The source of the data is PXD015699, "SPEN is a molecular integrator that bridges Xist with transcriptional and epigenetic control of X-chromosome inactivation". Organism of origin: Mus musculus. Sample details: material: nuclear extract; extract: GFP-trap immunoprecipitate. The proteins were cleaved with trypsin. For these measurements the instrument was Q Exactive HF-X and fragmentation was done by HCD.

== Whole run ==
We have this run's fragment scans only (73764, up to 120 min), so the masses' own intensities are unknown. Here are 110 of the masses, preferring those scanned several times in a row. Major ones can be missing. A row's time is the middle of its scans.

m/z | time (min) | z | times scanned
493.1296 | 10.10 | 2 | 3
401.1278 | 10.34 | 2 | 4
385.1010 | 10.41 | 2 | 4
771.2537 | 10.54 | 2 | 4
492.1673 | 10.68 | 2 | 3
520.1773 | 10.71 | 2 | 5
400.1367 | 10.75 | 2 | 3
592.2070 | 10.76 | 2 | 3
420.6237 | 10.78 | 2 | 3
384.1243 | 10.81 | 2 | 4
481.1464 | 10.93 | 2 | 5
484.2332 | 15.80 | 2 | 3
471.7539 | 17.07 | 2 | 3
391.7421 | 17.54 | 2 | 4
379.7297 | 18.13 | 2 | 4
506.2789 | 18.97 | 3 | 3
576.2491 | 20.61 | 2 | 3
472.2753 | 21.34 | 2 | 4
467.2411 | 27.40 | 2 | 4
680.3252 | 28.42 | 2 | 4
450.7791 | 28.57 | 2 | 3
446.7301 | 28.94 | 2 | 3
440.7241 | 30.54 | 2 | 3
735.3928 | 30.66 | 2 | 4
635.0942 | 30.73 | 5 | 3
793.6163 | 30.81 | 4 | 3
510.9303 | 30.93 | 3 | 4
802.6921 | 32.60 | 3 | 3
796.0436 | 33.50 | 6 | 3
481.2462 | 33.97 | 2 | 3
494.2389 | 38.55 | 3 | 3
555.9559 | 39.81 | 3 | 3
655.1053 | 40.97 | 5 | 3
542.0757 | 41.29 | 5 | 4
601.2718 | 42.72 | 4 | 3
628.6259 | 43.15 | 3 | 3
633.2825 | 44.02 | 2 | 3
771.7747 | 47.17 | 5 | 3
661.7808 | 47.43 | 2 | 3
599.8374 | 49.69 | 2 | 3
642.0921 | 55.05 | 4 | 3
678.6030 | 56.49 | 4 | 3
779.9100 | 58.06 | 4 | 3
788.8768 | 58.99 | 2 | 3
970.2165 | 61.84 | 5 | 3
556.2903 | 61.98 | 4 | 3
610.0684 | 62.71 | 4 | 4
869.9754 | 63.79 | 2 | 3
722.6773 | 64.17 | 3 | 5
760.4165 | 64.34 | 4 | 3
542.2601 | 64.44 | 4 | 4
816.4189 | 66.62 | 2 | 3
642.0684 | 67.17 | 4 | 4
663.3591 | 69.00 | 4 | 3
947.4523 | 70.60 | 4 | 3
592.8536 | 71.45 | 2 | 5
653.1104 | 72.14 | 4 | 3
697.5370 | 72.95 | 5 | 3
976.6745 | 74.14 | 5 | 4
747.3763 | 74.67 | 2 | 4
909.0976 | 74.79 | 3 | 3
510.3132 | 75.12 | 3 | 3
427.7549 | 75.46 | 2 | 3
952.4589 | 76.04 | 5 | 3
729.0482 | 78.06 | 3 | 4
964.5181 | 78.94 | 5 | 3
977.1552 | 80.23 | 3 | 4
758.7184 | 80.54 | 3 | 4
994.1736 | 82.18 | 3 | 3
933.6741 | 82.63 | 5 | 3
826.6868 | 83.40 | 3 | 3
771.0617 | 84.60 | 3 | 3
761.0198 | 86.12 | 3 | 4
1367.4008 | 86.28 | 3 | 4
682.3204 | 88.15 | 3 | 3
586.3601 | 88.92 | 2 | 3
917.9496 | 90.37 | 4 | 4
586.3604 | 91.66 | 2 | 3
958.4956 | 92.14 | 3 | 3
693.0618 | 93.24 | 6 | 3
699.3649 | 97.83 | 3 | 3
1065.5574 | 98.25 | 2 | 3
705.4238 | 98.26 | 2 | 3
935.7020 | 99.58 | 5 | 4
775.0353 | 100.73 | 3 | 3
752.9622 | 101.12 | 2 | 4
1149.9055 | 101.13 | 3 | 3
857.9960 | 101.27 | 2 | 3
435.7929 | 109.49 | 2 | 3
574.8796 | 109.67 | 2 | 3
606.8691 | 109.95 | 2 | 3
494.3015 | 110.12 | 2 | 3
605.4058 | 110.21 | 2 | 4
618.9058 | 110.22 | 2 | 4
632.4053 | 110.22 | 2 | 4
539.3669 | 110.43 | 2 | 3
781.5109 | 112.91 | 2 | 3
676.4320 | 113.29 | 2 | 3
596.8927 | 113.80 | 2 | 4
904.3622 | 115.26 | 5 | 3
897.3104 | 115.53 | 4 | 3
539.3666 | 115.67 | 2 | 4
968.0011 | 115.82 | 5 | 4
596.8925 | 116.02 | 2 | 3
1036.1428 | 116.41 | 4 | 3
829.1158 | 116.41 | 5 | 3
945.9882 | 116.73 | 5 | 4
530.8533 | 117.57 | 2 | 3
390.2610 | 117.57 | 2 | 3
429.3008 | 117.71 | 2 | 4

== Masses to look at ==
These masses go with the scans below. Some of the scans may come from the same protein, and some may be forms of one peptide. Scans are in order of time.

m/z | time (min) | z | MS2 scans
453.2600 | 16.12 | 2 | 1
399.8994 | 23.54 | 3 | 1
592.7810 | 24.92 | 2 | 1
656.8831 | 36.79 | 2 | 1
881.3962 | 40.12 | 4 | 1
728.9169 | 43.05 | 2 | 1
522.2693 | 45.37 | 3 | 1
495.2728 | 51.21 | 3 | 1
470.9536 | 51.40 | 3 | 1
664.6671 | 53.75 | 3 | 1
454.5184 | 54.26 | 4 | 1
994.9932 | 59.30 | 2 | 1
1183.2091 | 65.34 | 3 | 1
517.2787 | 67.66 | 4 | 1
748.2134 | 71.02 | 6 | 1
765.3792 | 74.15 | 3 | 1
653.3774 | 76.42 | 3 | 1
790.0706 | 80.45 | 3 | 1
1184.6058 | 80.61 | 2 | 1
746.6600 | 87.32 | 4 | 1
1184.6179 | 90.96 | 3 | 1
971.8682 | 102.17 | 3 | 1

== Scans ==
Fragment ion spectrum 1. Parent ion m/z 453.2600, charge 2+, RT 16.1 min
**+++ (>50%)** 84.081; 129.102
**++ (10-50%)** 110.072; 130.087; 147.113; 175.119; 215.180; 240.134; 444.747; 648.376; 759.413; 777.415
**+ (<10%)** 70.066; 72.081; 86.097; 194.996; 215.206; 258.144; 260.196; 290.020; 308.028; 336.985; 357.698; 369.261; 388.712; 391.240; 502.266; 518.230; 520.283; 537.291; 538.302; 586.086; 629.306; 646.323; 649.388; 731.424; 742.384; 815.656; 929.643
Hits:
1. KEKEMLK - very strong
Annotated peaks:
mz,ion
147.113,y1
260.196,y2
391.240,y3
520.283,y4
648.376,y5
777.415,y6
258.144,b2
646.323,b5
759.413,b6
129.102,y1-H2O
130.087,y1-NH3
502.266,y4-H2O
240.134,b2-H2O
629.306,b5-NH3
742.384,b6-NH3
444.747,precursor-NH3++
518.230,internal EKEM
84.081,Imm-K-NH3
86.097,Imm-L/I

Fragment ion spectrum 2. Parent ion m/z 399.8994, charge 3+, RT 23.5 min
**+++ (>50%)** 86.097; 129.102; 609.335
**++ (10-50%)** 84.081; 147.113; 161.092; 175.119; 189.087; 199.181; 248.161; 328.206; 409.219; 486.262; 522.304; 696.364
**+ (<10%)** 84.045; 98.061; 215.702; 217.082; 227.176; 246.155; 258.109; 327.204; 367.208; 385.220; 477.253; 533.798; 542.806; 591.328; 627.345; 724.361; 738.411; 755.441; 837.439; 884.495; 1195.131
Hits:
1. LLSEKEIHTK - very strong
Annotated peaks:
mz,ion
147.113,y1
248.161,y2
385.220,y3
627.345,y5
755.441,y6
486.262,y8++
542.806,y9++
227.176,b2
129.102,y1-H2O
367.208,y3-H2O
609.335,y5-H2O
738.411,y6-NH3
477.253,y8-H2O++
533.798,y9-H2O++
199.181,a2
189.087,internal SE-CO
217.082,internal SE
84.045,Imm-E-H2O
84.081,Imm-K-NH3
86.097,Imm-L/I

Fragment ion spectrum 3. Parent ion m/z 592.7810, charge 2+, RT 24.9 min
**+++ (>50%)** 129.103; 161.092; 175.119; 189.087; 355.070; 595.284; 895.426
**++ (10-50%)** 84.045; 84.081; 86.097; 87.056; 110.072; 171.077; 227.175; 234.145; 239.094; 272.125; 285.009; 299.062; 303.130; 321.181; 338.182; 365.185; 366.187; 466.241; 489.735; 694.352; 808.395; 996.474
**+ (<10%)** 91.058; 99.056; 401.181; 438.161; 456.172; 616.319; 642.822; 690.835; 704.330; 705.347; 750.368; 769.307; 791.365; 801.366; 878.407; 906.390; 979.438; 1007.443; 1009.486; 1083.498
Hits:
1. TSTSNVEQYR - very strong
Annotated peaks:
mz,ion
175.119,y1
338.182,y2
466.241,y3
595.284,y4
694.352,y5
808.395,y6
895.426,y7
996.474,y8
1083.498,y9
189.087,b2
791.365,y6-NH3
878.407,y7-NH3
489.735,y8-H2O++
171.077,b2-H2O
272.125,b3-H2O
161.092,a2
303.130,internal TSN
84.045,Imm-E-H2O
87.056,Imm-N

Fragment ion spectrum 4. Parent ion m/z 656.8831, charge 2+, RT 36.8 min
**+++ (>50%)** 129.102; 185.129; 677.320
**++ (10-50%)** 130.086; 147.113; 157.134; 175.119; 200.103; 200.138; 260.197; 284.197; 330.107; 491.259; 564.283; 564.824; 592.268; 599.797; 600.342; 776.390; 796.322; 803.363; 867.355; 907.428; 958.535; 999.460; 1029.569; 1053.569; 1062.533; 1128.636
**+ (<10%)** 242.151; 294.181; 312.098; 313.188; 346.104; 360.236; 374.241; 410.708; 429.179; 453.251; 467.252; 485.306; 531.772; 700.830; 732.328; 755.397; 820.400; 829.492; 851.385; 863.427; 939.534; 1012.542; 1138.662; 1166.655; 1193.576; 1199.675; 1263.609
Hits:
1. LAVAEVRAENLK - very strong
Annotated peaks:
mz,ion
147.113,y1
260.197,y2
374.241,y3
829.492,y7
958.535,y8
1029.569,y9
1128.636,y10
564.824,y10++
1199.675,y11
600.342,y11++
185.129,b2
284.197,b3
939.534,b9
1053.569,b10
1166.655,b11
129.102,y1-H2O
130.086,y1-NH3
1012.542,y9-NH3
157.134,a2
1138.662,a11
242.151,internal AVA

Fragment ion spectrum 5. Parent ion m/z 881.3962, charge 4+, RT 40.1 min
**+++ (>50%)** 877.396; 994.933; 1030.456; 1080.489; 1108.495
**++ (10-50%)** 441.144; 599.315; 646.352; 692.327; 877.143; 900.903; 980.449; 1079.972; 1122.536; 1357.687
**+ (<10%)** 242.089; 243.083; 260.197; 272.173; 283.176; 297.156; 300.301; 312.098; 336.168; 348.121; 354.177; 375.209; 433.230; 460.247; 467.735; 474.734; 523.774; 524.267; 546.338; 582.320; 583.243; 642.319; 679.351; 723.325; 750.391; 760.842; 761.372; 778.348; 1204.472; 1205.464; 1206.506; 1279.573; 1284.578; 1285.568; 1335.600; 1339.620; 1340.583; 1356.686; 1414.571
Hits: no confident match

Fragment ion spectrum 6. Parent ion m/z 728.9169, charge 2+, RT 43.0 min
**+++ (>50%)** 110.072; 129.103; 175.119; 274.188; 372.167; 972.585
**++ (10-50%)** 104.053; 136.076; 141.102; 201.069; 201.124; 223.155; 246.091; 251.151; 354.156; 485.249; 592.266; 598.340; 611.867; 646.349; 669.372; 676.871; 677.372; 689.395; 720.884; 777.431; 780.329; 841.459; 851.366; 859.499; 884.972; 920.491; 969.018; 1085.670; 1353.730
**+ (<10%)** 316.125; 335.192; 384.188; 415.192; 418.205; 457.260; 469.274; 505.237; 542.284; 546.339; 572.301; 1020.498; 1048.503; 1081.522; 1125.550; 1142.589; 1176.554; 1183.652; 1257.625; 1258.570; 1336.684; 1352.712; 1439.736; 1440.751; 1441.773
Hits:
1. SFHILAVATKDVR - very strong
Annotated peaks:
mz,ion
175.119,y1
274.188,y2
689.395,y6
859.499,y8
972.585,y9
1085.670,y10
611.867,y11++
372.167,b3
485.249,b4
598.340,b5
669.372,b6
335.192,b6++
1183.652,b11
354.156,b3-H2O
457.260,a4
223.155,internal HI-CO
251.151,internal HI
110.072,Imm-H

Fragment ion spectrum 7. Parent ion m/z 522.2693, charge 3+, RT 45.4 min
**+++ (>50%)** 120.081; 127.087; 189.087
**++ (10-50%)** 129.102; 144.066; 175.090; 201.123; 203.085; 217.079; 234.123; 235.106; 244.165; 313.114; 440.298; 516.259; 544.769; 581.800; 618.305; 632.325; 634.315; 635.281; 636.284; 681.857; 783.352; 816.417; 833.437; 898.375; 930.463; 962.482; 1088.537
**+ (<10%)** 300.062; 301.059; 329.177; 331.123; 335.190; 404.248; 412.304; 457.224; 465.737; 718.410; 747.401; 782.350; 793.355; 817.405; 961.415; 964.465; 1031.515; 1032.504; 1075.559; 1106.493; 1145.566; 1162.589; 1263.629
Hits:
1. AMVTSLEDSLNKEK - very strong
Annotated peaks:
mz,ion
404.248,y3
718.410,y6
833.437,y7
962.482,y8
1075.559,y9
1162.589,y10
581.800,y10++
1263.629,y11
632.325,y11++
681.857,y12++
203.085,b2
129.102,y1-H2O
816.417,y7-NH3
1145.566,y10-NH3
175.090,a2
516.259,precursor-H2O+++

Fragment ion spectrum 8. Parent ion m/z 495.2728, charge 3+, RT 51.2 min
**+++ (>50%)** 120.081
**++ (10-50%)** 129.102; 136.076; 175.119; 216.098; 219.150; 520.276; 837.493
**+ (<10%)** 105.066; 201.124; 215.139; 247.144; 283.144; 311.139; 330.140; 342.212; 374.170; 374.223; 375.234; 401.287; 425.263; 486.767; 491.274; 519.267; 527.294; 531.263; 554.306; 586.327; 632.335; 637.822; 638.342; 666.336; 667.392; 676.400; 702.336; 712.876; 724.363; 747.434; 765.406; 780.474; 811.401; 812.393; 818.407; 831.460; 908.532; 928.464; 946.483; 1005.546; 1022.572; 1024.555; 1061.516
Hits:
1. VFSQNAGLLEHLR - very strong
Annotated peaks:
mz,ion
175.119,y1
425.263,y3
554.306,y4
667.392,y5
780.474,y6
837.493,y7
908.532,y8
1022.572,y9
247.144,b2
1005.546,y9-NH3
219.150,a2
216.098,internal SQ
330.140,internal SQN
120.081,Imm-F

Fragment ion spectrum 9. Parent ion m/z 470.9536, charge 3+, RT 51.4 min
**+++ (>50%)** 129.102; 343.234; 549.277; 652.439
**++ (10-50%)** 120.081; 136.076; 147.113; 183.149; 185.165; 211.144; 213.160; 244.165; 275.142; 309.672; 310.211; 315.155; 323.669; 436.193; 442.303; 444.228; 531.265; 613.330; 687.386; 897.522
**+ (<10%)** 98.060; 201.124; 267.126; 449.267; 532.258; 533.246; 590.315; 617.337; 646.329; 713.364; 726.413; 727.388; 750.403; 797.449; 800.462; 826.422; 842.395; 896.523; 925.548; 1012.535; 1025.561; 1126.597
Hits:
1. LPHSNPLPLVPVK - very strong
Annotated peaks:
mz,ion
147.113,y1
343.234,y3
442.303,y4
652.439,y6
211.144,b2
549.277,b5
275.142,b5++
646.329,b6
323.669,b6++
129.102,y1-H2O
531.265,b5-H2O
315.155,b6-NH3++
183.149,a2
185.165,internal LV-CO
213.160,internal LV
310.211,internal PLV
436.193,internal PHSN
533.246,internal PHSNP
Likely also present: VSPTEVALESLHK, charge 3, m/z 470.59; its peaks: y5 613.330, y6 726.413, y7 797.449, y8 896.523, y9 1025.561, b11 1126.597

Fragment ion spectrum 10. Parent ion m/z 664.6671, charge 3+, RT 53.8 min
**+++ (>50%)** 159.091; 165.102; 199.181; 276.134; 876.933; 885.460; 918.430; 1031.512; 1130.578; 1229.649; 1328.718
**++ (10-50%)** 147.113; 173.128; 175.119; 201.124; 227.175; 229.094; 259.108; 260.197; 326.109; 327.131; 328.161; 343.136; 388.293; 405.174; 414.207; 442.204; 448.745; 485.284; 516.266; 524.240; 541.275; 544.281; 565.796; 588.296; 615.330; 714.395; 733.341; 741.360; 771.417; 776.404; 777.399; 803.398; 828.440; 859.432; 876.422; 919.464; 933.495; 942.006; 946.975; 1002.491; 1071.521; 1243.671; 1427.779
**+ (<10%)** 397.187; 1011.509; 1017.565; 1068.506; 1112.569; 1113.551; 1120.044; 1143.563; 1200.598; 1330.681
Hits:
1. FQEAWSPEHTYLDKLK - strong
Annotated peaks:
mz,ion
147.113,y1
260.197,y2
388.293,y3
1017.565,y8
1243.671,y10
1330.681,y11
276.134,b2
405.174,b3
259.108,b2-NH3
159.091,Imm-W

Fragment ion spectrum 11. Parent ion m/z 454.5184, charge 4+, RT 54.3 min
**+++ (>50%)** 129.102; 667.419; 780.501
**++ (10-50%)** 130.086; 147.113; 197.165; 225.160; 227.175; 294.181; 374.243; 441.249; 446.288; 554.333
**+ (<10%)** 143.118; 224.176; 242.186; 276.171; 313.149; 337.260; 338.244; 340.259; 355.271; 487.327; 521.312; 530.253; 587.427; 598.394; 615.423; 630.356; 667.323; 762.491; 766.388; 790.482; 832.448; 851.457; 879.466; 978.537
Hits:
1. LKPTNLGIVLVHGYYK - very strong
Annotated peaks:
mz,ion
147.113,y1
530.253,y4
667.323,y5
766.388,y6
879.466,y7
978.537,y8
242.186,b2
554.333,b5
667.419,b6
129.102,y1-H2O
130.086,y1-NH3
224.176,b2-H2O
225.160,b2-NH3
313.149,internal PTN
Likely also present: KLILFFK, charge 2, m/z 454.80; its peaks: y2 294.181, b3 355.271, y3 441.249, b5 615.423, b6 762.491, y6 780.501

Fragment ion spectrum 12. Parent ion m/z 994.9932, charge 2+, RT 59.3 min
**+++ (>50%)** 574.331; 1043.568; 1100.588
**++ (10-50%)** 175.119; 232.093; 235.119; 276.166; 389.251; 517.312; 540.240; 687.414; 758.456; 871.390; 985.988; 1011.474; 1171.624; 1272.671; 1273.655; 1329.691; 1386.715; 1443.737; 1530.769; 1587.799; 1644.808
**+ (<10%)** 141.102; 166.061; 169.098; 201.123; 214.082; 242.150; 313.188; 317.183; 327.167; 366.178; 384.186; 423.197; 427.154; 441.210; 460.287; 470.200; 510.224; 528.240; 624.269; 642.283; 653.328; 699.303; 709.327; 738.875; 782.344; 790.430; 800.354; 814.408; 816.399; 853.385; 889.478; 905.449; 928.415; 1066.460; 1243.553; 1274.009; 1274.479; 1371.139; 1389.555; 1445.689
Hits:
1. SGSLGGSGGGTAGPGMALGGALTR - very strong
Annotated peaks:
mz,ion
175.119,y1
276.166,y2
389.251,y3
460.287,y4
517.312,y5
574.331,y6
687.414,y7
758.456,y8
1043.568,y11
1100.588,y12
1171.624,y13
1272.671,y14
1329.691,y15
1386.715,y16
1443.737,y17
1530.769,y18
1587.799,y19
1644.808,y20
232.093,b3
214.082,b3-H2O
327.167,b4-H2O
384.186,b5-H2O
441.210,b6-H2O
528.240,b7-H2O
642.283,b9-H2O
699.303,b10-H2O
800.354,b11-H2O
871.390,b12-H2O
928.415,b13-H2O
985.988,precursor-H2O++
201.123,internal SL
242.150,internal ALG

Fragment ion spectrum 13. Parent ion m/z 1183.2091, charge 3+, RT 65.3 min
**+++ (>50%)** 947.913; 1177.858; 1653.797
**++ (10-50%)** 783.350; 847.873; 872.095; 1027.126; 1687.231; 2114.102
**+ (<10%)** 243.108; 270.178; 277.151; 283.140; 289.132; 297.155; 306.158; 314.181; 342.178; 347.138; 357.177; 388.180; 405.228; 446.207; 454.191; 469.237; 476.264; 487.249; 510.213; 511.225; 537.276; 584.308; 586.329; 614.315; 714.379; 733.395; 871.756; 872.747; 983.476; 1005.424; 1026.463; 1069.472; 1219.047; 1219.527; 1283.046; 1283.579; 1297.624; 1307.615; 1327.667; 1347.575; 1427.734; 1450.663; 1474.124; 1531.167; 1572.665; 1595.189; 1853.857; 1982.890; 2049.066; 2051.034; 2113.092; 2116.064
Hits: unidentified

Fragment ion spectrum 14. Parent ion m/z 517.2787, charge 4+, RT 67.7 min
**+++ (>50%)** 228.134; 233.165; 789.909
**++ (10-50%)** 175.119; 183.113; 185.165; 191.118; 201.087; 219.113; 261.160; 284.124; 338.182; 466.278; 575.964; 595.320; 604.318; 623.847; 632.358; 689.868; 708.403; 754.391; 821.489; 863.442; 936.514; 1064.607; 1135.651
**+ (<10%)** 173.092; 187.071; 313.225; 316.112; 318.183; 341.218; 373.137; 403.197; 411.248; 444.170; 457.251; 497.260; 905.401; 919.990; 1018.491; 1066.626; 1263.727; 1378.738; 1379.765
Hits:
1. AGVLFAEDQAKDLLEKYR - very strong
Annotated peaks:
mz,ion
175.119,y1
338.182,y2
466.278,y3
595.320,y4
708.403,y5
821.489,y6
411.248,y6++
936.514,y7
1064.607,y8
1135.651,y9
632.358,y10++
1378.738,y11
689.868,y11++
754.391,y12++
789.909,y13++
863.442,y14++
575.964,y14+++
919.990,y15++
228.134,b3
341.218,b4
623.847,y10-NH3++
313.225,a4
173.092,internal AE-CO
191.118,internal FA-CO
201.087,internal AE
219.113,internal FA
233.165,internal LF-CO
261.160,internal LF
316.112,internal AED
373.137,internal EDQ
444.170,internal AEDQ

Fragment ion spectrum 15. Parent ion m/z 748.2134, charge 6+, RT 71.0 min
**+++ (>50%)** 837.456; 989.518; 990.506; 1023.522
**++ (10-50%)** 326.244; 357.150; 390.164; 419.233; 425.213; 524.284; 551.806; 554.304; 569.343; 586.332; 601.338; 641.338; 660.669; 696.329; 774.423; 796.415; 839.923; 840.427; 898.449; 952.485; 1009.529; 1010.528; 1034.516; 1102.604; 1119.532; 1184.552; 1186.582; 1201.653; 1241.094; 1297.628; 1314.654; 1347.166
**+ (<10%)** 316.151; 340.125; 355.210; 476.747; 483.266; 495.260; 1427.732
Hits:
1. VLLMELEEARGNHVIRDEEVSSADISSSSEVISQHLVSYR - strong
Annotated peaks:
mz,ion
425.213,y3
524.284,y4
774.423,y6
989.518,y8
495.260,y8++
1102.604,y9
551.806,y9++
1201.653,y10
601.338,y10++
839.923,y15++
326.244,b3
586.332,b5
796.415,b14++
1347.166,b24++
898.449,b24+++
1010.528,b9-H2O
316.151,internal EVS
840.427,y15++ isotope

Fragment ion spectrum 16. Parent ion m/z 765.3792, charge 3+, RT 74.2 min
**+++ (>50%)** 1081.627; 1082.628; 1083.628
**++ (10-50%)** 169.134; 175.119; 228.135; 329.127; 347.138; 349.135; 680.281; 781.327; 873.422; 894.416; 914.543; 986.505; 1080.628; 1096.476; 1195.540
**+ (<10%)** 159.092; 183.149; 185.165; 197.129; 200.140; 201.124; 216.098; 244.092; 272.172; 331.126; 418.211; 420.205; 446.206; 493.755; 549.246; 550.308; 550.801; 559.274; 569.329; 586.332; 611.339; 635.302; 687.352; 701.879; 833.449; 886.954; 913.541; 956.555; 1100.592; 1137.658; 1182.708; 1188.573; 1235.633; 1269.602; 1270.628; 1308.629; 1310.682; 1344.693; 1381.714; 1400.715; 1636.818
Hits:
1. SWRSPTTGIIVSDLTMEMNR - very strong
Annotated peaks:
mz,ion
175.119,y1
420.205,y3
549.246,y4
680.281,y5
781.327,y6
894.416,y7
1096.476,y9
1195.540,y10
1308.629,y11
873.422,b8
986.505,b9
493.755,b9++
1400.715,b13
159.092,Imm-W

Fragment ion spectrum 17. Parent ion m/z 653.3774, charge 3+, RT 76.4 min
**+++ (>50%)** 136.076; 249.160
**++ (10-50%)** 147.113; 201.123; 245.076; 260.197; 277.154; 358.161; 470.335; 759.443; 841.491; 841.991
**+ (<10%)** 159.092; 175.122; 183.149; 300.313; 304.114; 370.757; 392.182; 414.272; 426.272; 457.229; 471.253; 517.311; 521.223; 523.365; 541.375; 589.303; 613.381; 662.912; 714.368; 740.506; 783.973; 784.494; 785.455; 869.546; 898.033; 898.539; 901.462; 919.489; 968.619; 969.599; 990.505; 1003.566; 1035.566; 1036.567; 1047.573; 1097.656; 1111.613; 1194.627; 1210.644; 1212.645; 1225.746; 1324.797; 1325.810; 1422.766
Hits:
1. YLDEIVKEVEAKAPILK - very strong
Annotated peaks:
mz,ion
147.113,y1
260.197,y2
470.335,y4
541.375,y5
740.506,y7
370.757,y7++
869.546,y8
968.619,y9
1097.656,y10
1225.746,y11
613.381,y11++
662.912,y12++
783.973,y14++
841.491,y15++
898.033,y16++
277.154,b2
392.182,b3
521.223,b4
990.505,b8
426.272,y8-H2O++
249.160,a2
245.076,internal DE
358.161,internal LDE
457.229,internal DEIV
136.076,Imm-Y
841.991,y15++ isotope
898.539,y16++ isotope

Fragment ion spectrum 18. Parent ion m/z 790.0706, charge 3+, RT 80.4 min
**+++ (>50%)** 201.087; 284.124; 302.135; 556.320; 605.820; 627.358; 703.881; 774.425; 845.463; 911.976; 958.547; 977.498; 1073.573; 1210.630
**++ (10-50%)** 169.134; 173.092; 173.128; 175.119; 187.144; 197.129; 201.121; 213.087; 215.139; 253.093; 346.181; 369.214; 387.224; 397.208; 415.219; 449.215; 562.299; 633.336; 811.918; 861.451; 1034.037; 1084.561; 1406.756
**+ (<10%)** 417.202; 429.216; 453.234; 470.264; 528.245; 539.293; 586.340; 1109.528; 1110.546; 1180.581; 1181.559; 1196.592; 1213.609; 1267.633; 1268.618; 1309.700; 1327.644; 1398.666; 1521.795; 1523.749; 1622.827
Hits:
1. AETLMTVTDPVHDIAFAPNLGR - very strong
Annotated peaks:
mz,ion
175.119,y1
556.320,y5
627.358,y6
774.425,y7
845.463,y8
958.547,y9
1073.573,y10
1210.630,y11
605.820,y11++
1309.700,y12
1406.756,y13
703.881,y13++
1622.827,y15
811.918,y15++
861.451,y16++
911.976,y17++
977.498,y18++
1034.037,y19++
1084.561,y20++
201.087,b2
302.135,b3
415.219,b4
1523.749,b14
539.293,y5-NH3
284.124,b3-H2O
397.208,b4-H2O
528.245,b5-H2O
173.092,a2
387.224,a4
169.134,internal PV-CO
173.128,internal TV-CO
187.144,internal TL-CO
197.129,internal PV
201.121,internal TV
213.087,internal DP
215.139,internal TL
253.093,internal HD
346.181,internal TLM
417.202,internal TVTD
449.215,internal DPVH
562.299,internal PVHDI
633.336,internal PVHDIA

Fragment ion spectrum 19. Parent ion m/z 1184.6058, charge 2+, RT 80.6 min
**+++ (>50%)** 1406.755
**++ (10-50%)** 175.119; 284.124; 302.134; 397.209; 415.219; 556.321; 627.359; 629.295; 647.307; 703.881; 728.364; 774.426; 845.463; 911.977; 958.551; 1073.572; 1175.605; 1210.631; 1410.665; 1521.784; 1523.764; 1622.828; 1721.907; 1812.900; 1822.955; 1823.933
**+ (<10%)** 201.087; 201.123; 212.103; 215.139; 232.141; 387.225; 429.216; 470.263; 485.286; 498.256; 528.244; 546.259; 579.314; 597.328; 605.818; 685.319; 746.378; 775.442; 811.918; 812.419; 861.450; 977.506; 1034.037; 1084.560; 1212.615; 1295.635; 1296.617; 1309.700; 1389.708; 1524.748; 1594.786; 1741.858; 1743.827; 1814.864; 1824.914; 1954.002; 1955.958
Same neutral mass as scan 18, at another charge and at about the same time. Shared peaks include that scan's y13++, y15, y15++, y16++, y17++, y18++, y19++ and y20++.
Hits:
1. AETLMTVTDPVHDIAFAPNLGR - very strong
Annotated peaks:
mz,ion
175.119,y1
232.141,y2
556.321,y5
627.359,y6
774.426,y7
845.463,y8
958.551,y9
1073.572,y10
1210.631,y11
605.818,y11++
1309.700,y12
1406.755,y13
703.881,y13++
1521.784,y14
1622.828,y15
811.918,y15++
1721.907,y16
861.450,y16++
1822.955,y17
911.977,y17++
1954.002,y18
977.506,y18++
1034.037,y19++
1084.560,y20++
201.087,b2
302.134,b3
415.219,b4
546.259,b5
647.307,b6
746.378,b7
1295.635,b12
1410.665,b13
1594.786,b15
1741.858,b16
1812.900,b17
284.124,b3-H2O
397.209,b4-H2O
528.244,b5-H2O
629.295,b6-H2O
728.364,b7-H2O
387.225,a4
1175.605,precursor-H2O++
201.123,internal TV
212.103,internal PN
215.139,internal TL
812.419,y15++ isotope

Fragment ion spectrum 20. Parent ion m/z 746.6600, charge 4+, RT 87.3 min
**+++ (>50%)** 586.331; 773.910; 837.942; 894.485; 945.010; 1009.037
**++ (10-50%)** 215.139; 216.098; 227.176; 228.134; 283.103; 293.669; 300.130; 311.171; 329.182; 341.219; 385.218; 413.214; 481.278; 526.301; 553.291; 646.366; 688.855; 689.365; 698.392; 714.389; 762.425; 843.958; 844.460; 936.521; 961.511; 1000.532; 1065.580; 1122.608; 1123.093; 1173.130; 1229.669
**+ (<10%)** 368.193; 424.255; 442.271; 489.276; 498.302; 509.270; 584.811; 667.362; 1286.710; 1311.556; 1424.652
Hits:
1. GQNLLLTNLQTIQGILERSETETKQR - very strong
Annotated peaks:
mz,ion
688.855,y11++
773.910,y13++
837.942,y14++
894.485,y15++
945.010,y16++
1009.037,y17++
1065.580,y18++
1122.608,y19++
1173.130,y20++
1229.669,y21++
300.130,b3
413.214,b4
526.301,b5
1000.532,y17-NH3++
283.103,b3-NH3
509.270,b5-NH3
385.218,a4
498.302,a5
215.139,internal LT
216.098,internal TN
227.176,internal LL
228.134,internal NL
311.171,internal LTN-H2O
329.182,internal LTN
341.219,internal NLL

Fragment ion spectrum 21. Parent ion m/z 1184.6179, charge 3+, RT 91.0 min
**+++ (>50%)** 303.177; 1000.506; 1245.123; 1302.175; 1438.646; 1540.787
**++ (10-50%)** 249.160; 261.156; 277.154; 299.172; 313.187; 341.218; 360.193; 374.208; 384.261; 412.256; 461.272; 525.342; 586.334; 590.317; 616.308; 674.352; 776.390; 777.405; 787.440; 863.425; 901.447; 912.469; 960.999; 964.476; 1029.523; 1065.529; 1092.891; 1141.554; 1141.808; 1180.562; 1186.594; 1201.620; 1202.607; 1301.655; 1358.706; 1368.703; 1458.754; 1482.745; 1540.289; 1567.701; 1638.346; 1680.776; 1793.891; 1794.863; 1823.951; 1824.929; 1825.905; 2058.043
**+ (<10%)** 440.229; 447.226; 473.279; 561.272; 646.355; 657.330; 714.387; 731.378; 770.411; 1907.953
Hits:
1. LYPVYSNLLSGSSLPHPMLNPASLPSSLPTDGAR - strong
Annotated peaks:
mz,ion
303.177,y3
616.308,y6
1000.506,y10
1368.703,y14
1482.745,y15
1823.951,y18
912.469,y18++
2058.043,y20
1029.523,y20++
1201.620,y24++
1245.123,y25++
1301.655,y26++
1458.754,y29++
1540.289,y30++
1638.346,y32++
277.154,b2
374.208,b3
473.279,b4
249.160,a2
341.218,internal NLL
360.193,internal YPV
447.226,internal PVYS
674.352,internal PVYSNL
1540.787,y30++ isotope

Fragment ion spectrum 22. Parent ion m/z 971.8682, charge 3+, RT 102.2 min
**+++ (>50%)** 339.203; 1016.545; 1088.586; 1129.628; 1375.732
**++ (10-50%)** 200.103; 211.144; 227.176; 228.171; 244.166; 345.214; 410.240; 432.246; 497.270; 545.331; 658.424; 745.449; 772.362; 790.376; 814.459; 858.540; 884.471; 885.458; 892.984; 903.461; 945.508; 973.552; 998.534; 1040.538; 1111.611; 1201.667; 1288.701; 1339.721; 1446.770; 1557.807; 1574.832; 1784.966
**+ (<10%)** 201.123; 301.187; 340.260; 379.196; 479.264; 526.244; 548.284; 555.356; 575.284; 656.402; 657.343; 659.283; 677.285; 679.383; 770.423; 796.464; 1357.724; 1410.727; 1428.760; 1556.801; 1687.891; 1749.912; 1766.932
Hits:
1. ILLSQTTGMAIPLQASSLDDISLLSTPK - very strong
Annotated peaks:
mz,ion
244.166,y2
345.214,y3
432.246,y4
545.331,y5
745.449,y7
973.552,y9
1088.586,y10
1201.667,y11
1288.701,y12
1375.732,y13
1446.770,y14
1574.832,y15
1784.966,y17
892.984,y17++
227.176,b2
340.260,b3
555.356,b5
656.402,b6
945.508,b9
1016.545,b10
1129.628,b11
1357.724,y13-H2O
1428.760,y14-H2O
1557.807,y15-NH3
884.471,y17-NH3++
796.464,b8-H2O
998.534,b10-H2O
1111.611,b11-H2O
200.103,internal QA
201.123,internal LS
211.144,internal IP
339.203,internal PLQ
410.240,internal PLQA
497.270,internal PLQAS

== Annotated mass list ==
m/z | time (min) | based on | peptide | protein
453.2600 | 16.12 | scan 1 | KEKEMLK | Tpr
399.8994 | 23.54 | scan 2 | LLSEKEIHTK | Tpr
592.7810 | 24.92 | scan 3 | TSTSNVEQYR | Tpr
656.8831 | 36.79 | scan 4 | LAVAEVRAENLK | Tpr
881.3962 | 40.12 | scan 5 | no label | -
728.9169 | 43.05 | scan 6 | SFHILAVATKDVR | Seh1l
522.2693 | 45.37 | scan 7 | AMVTSLEDSLNKEK | Tpr
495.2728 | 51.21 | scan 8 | VFSQNAGLLEHLR | Zscan26
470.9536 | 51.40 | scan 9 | LPHSNPLPLVPVK | Prdm1
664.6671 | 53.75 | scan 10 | FQEAWSPEHTYLDKLK | Mpnd
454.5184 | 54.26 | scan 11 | LKPTNLGIVLVHGYYK | Top3b
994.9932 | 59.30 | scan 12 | SGSLGGSGGGTAGPGMALGGALTR | Mpnd
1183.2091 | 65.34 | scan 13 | no label | -
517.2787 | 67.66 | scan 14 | AGVLFAEDQAKDLLEKYR | Pop1
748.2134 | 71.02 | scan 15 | VLLMELEEARGNHVIRDEEVSSADISSSSEVISQHLVSYR | Tpr
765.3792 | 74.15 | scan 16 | SWRSPTTGIIVSDLTMEMNR | Pop1
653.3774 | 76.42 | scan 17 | YLDEIVKEVEAKAPILK | Tpr
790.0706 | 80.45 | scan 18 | AETLMTVTDPVHDIAFAPNLGR | Seh1l
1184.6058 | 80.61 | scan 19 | AETLMTVTDPVHDIAFAPNLGR | Seh1l
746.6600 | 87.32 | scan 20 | GQNLLLTNLQTIQGILERSETETKQR | Tpr
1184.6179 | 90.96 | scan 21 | LYPVYSNLLSGSSLPHPMLNPASLPSSLPTDGAR | Prdm1
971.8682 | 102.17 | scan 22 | ILLSQTTGMAIPLQASSLDDISLLSTPK | Tpr

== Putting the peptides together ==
- Scans 1, 2, 3, 4, 7, 15, 17, 20 and 22: 9 peptides of Nucleoprotein TPR (Tpr, F6ZDS4). These scans cover residues 496-512, 576-615, 690-717, 848-866, 885-910, 1031-1054 and 1431-1440 of its 2431 residues.
- Scans 6, 18 and 19: 2 peptides of Nucleoporin SEH1 (Seh1l, Q8R2U0). These scans cover residues 212-246 of its 360 residues.
- Scans 9 and 21: 2 peptides of PR domain zinc finger protein 1 (Prdm1, Q60636). These scans cover residues 475-508 and 833-845 of its 856 residues.
- Scans 10 and 12: 2 peptides of MPN domain-containing protein (Mpnd, Q3TV65). These scans cover residues 39-62 and 444-459 of its 487 residues.
- Scans 14 and 16: 2 peptides of Processing of 1, ribonuclease P/MRP family, (S. cerevisiae) (Pop1, Q8K205). These scans cover residues 412-431 and 698-715 of its 1045 residues.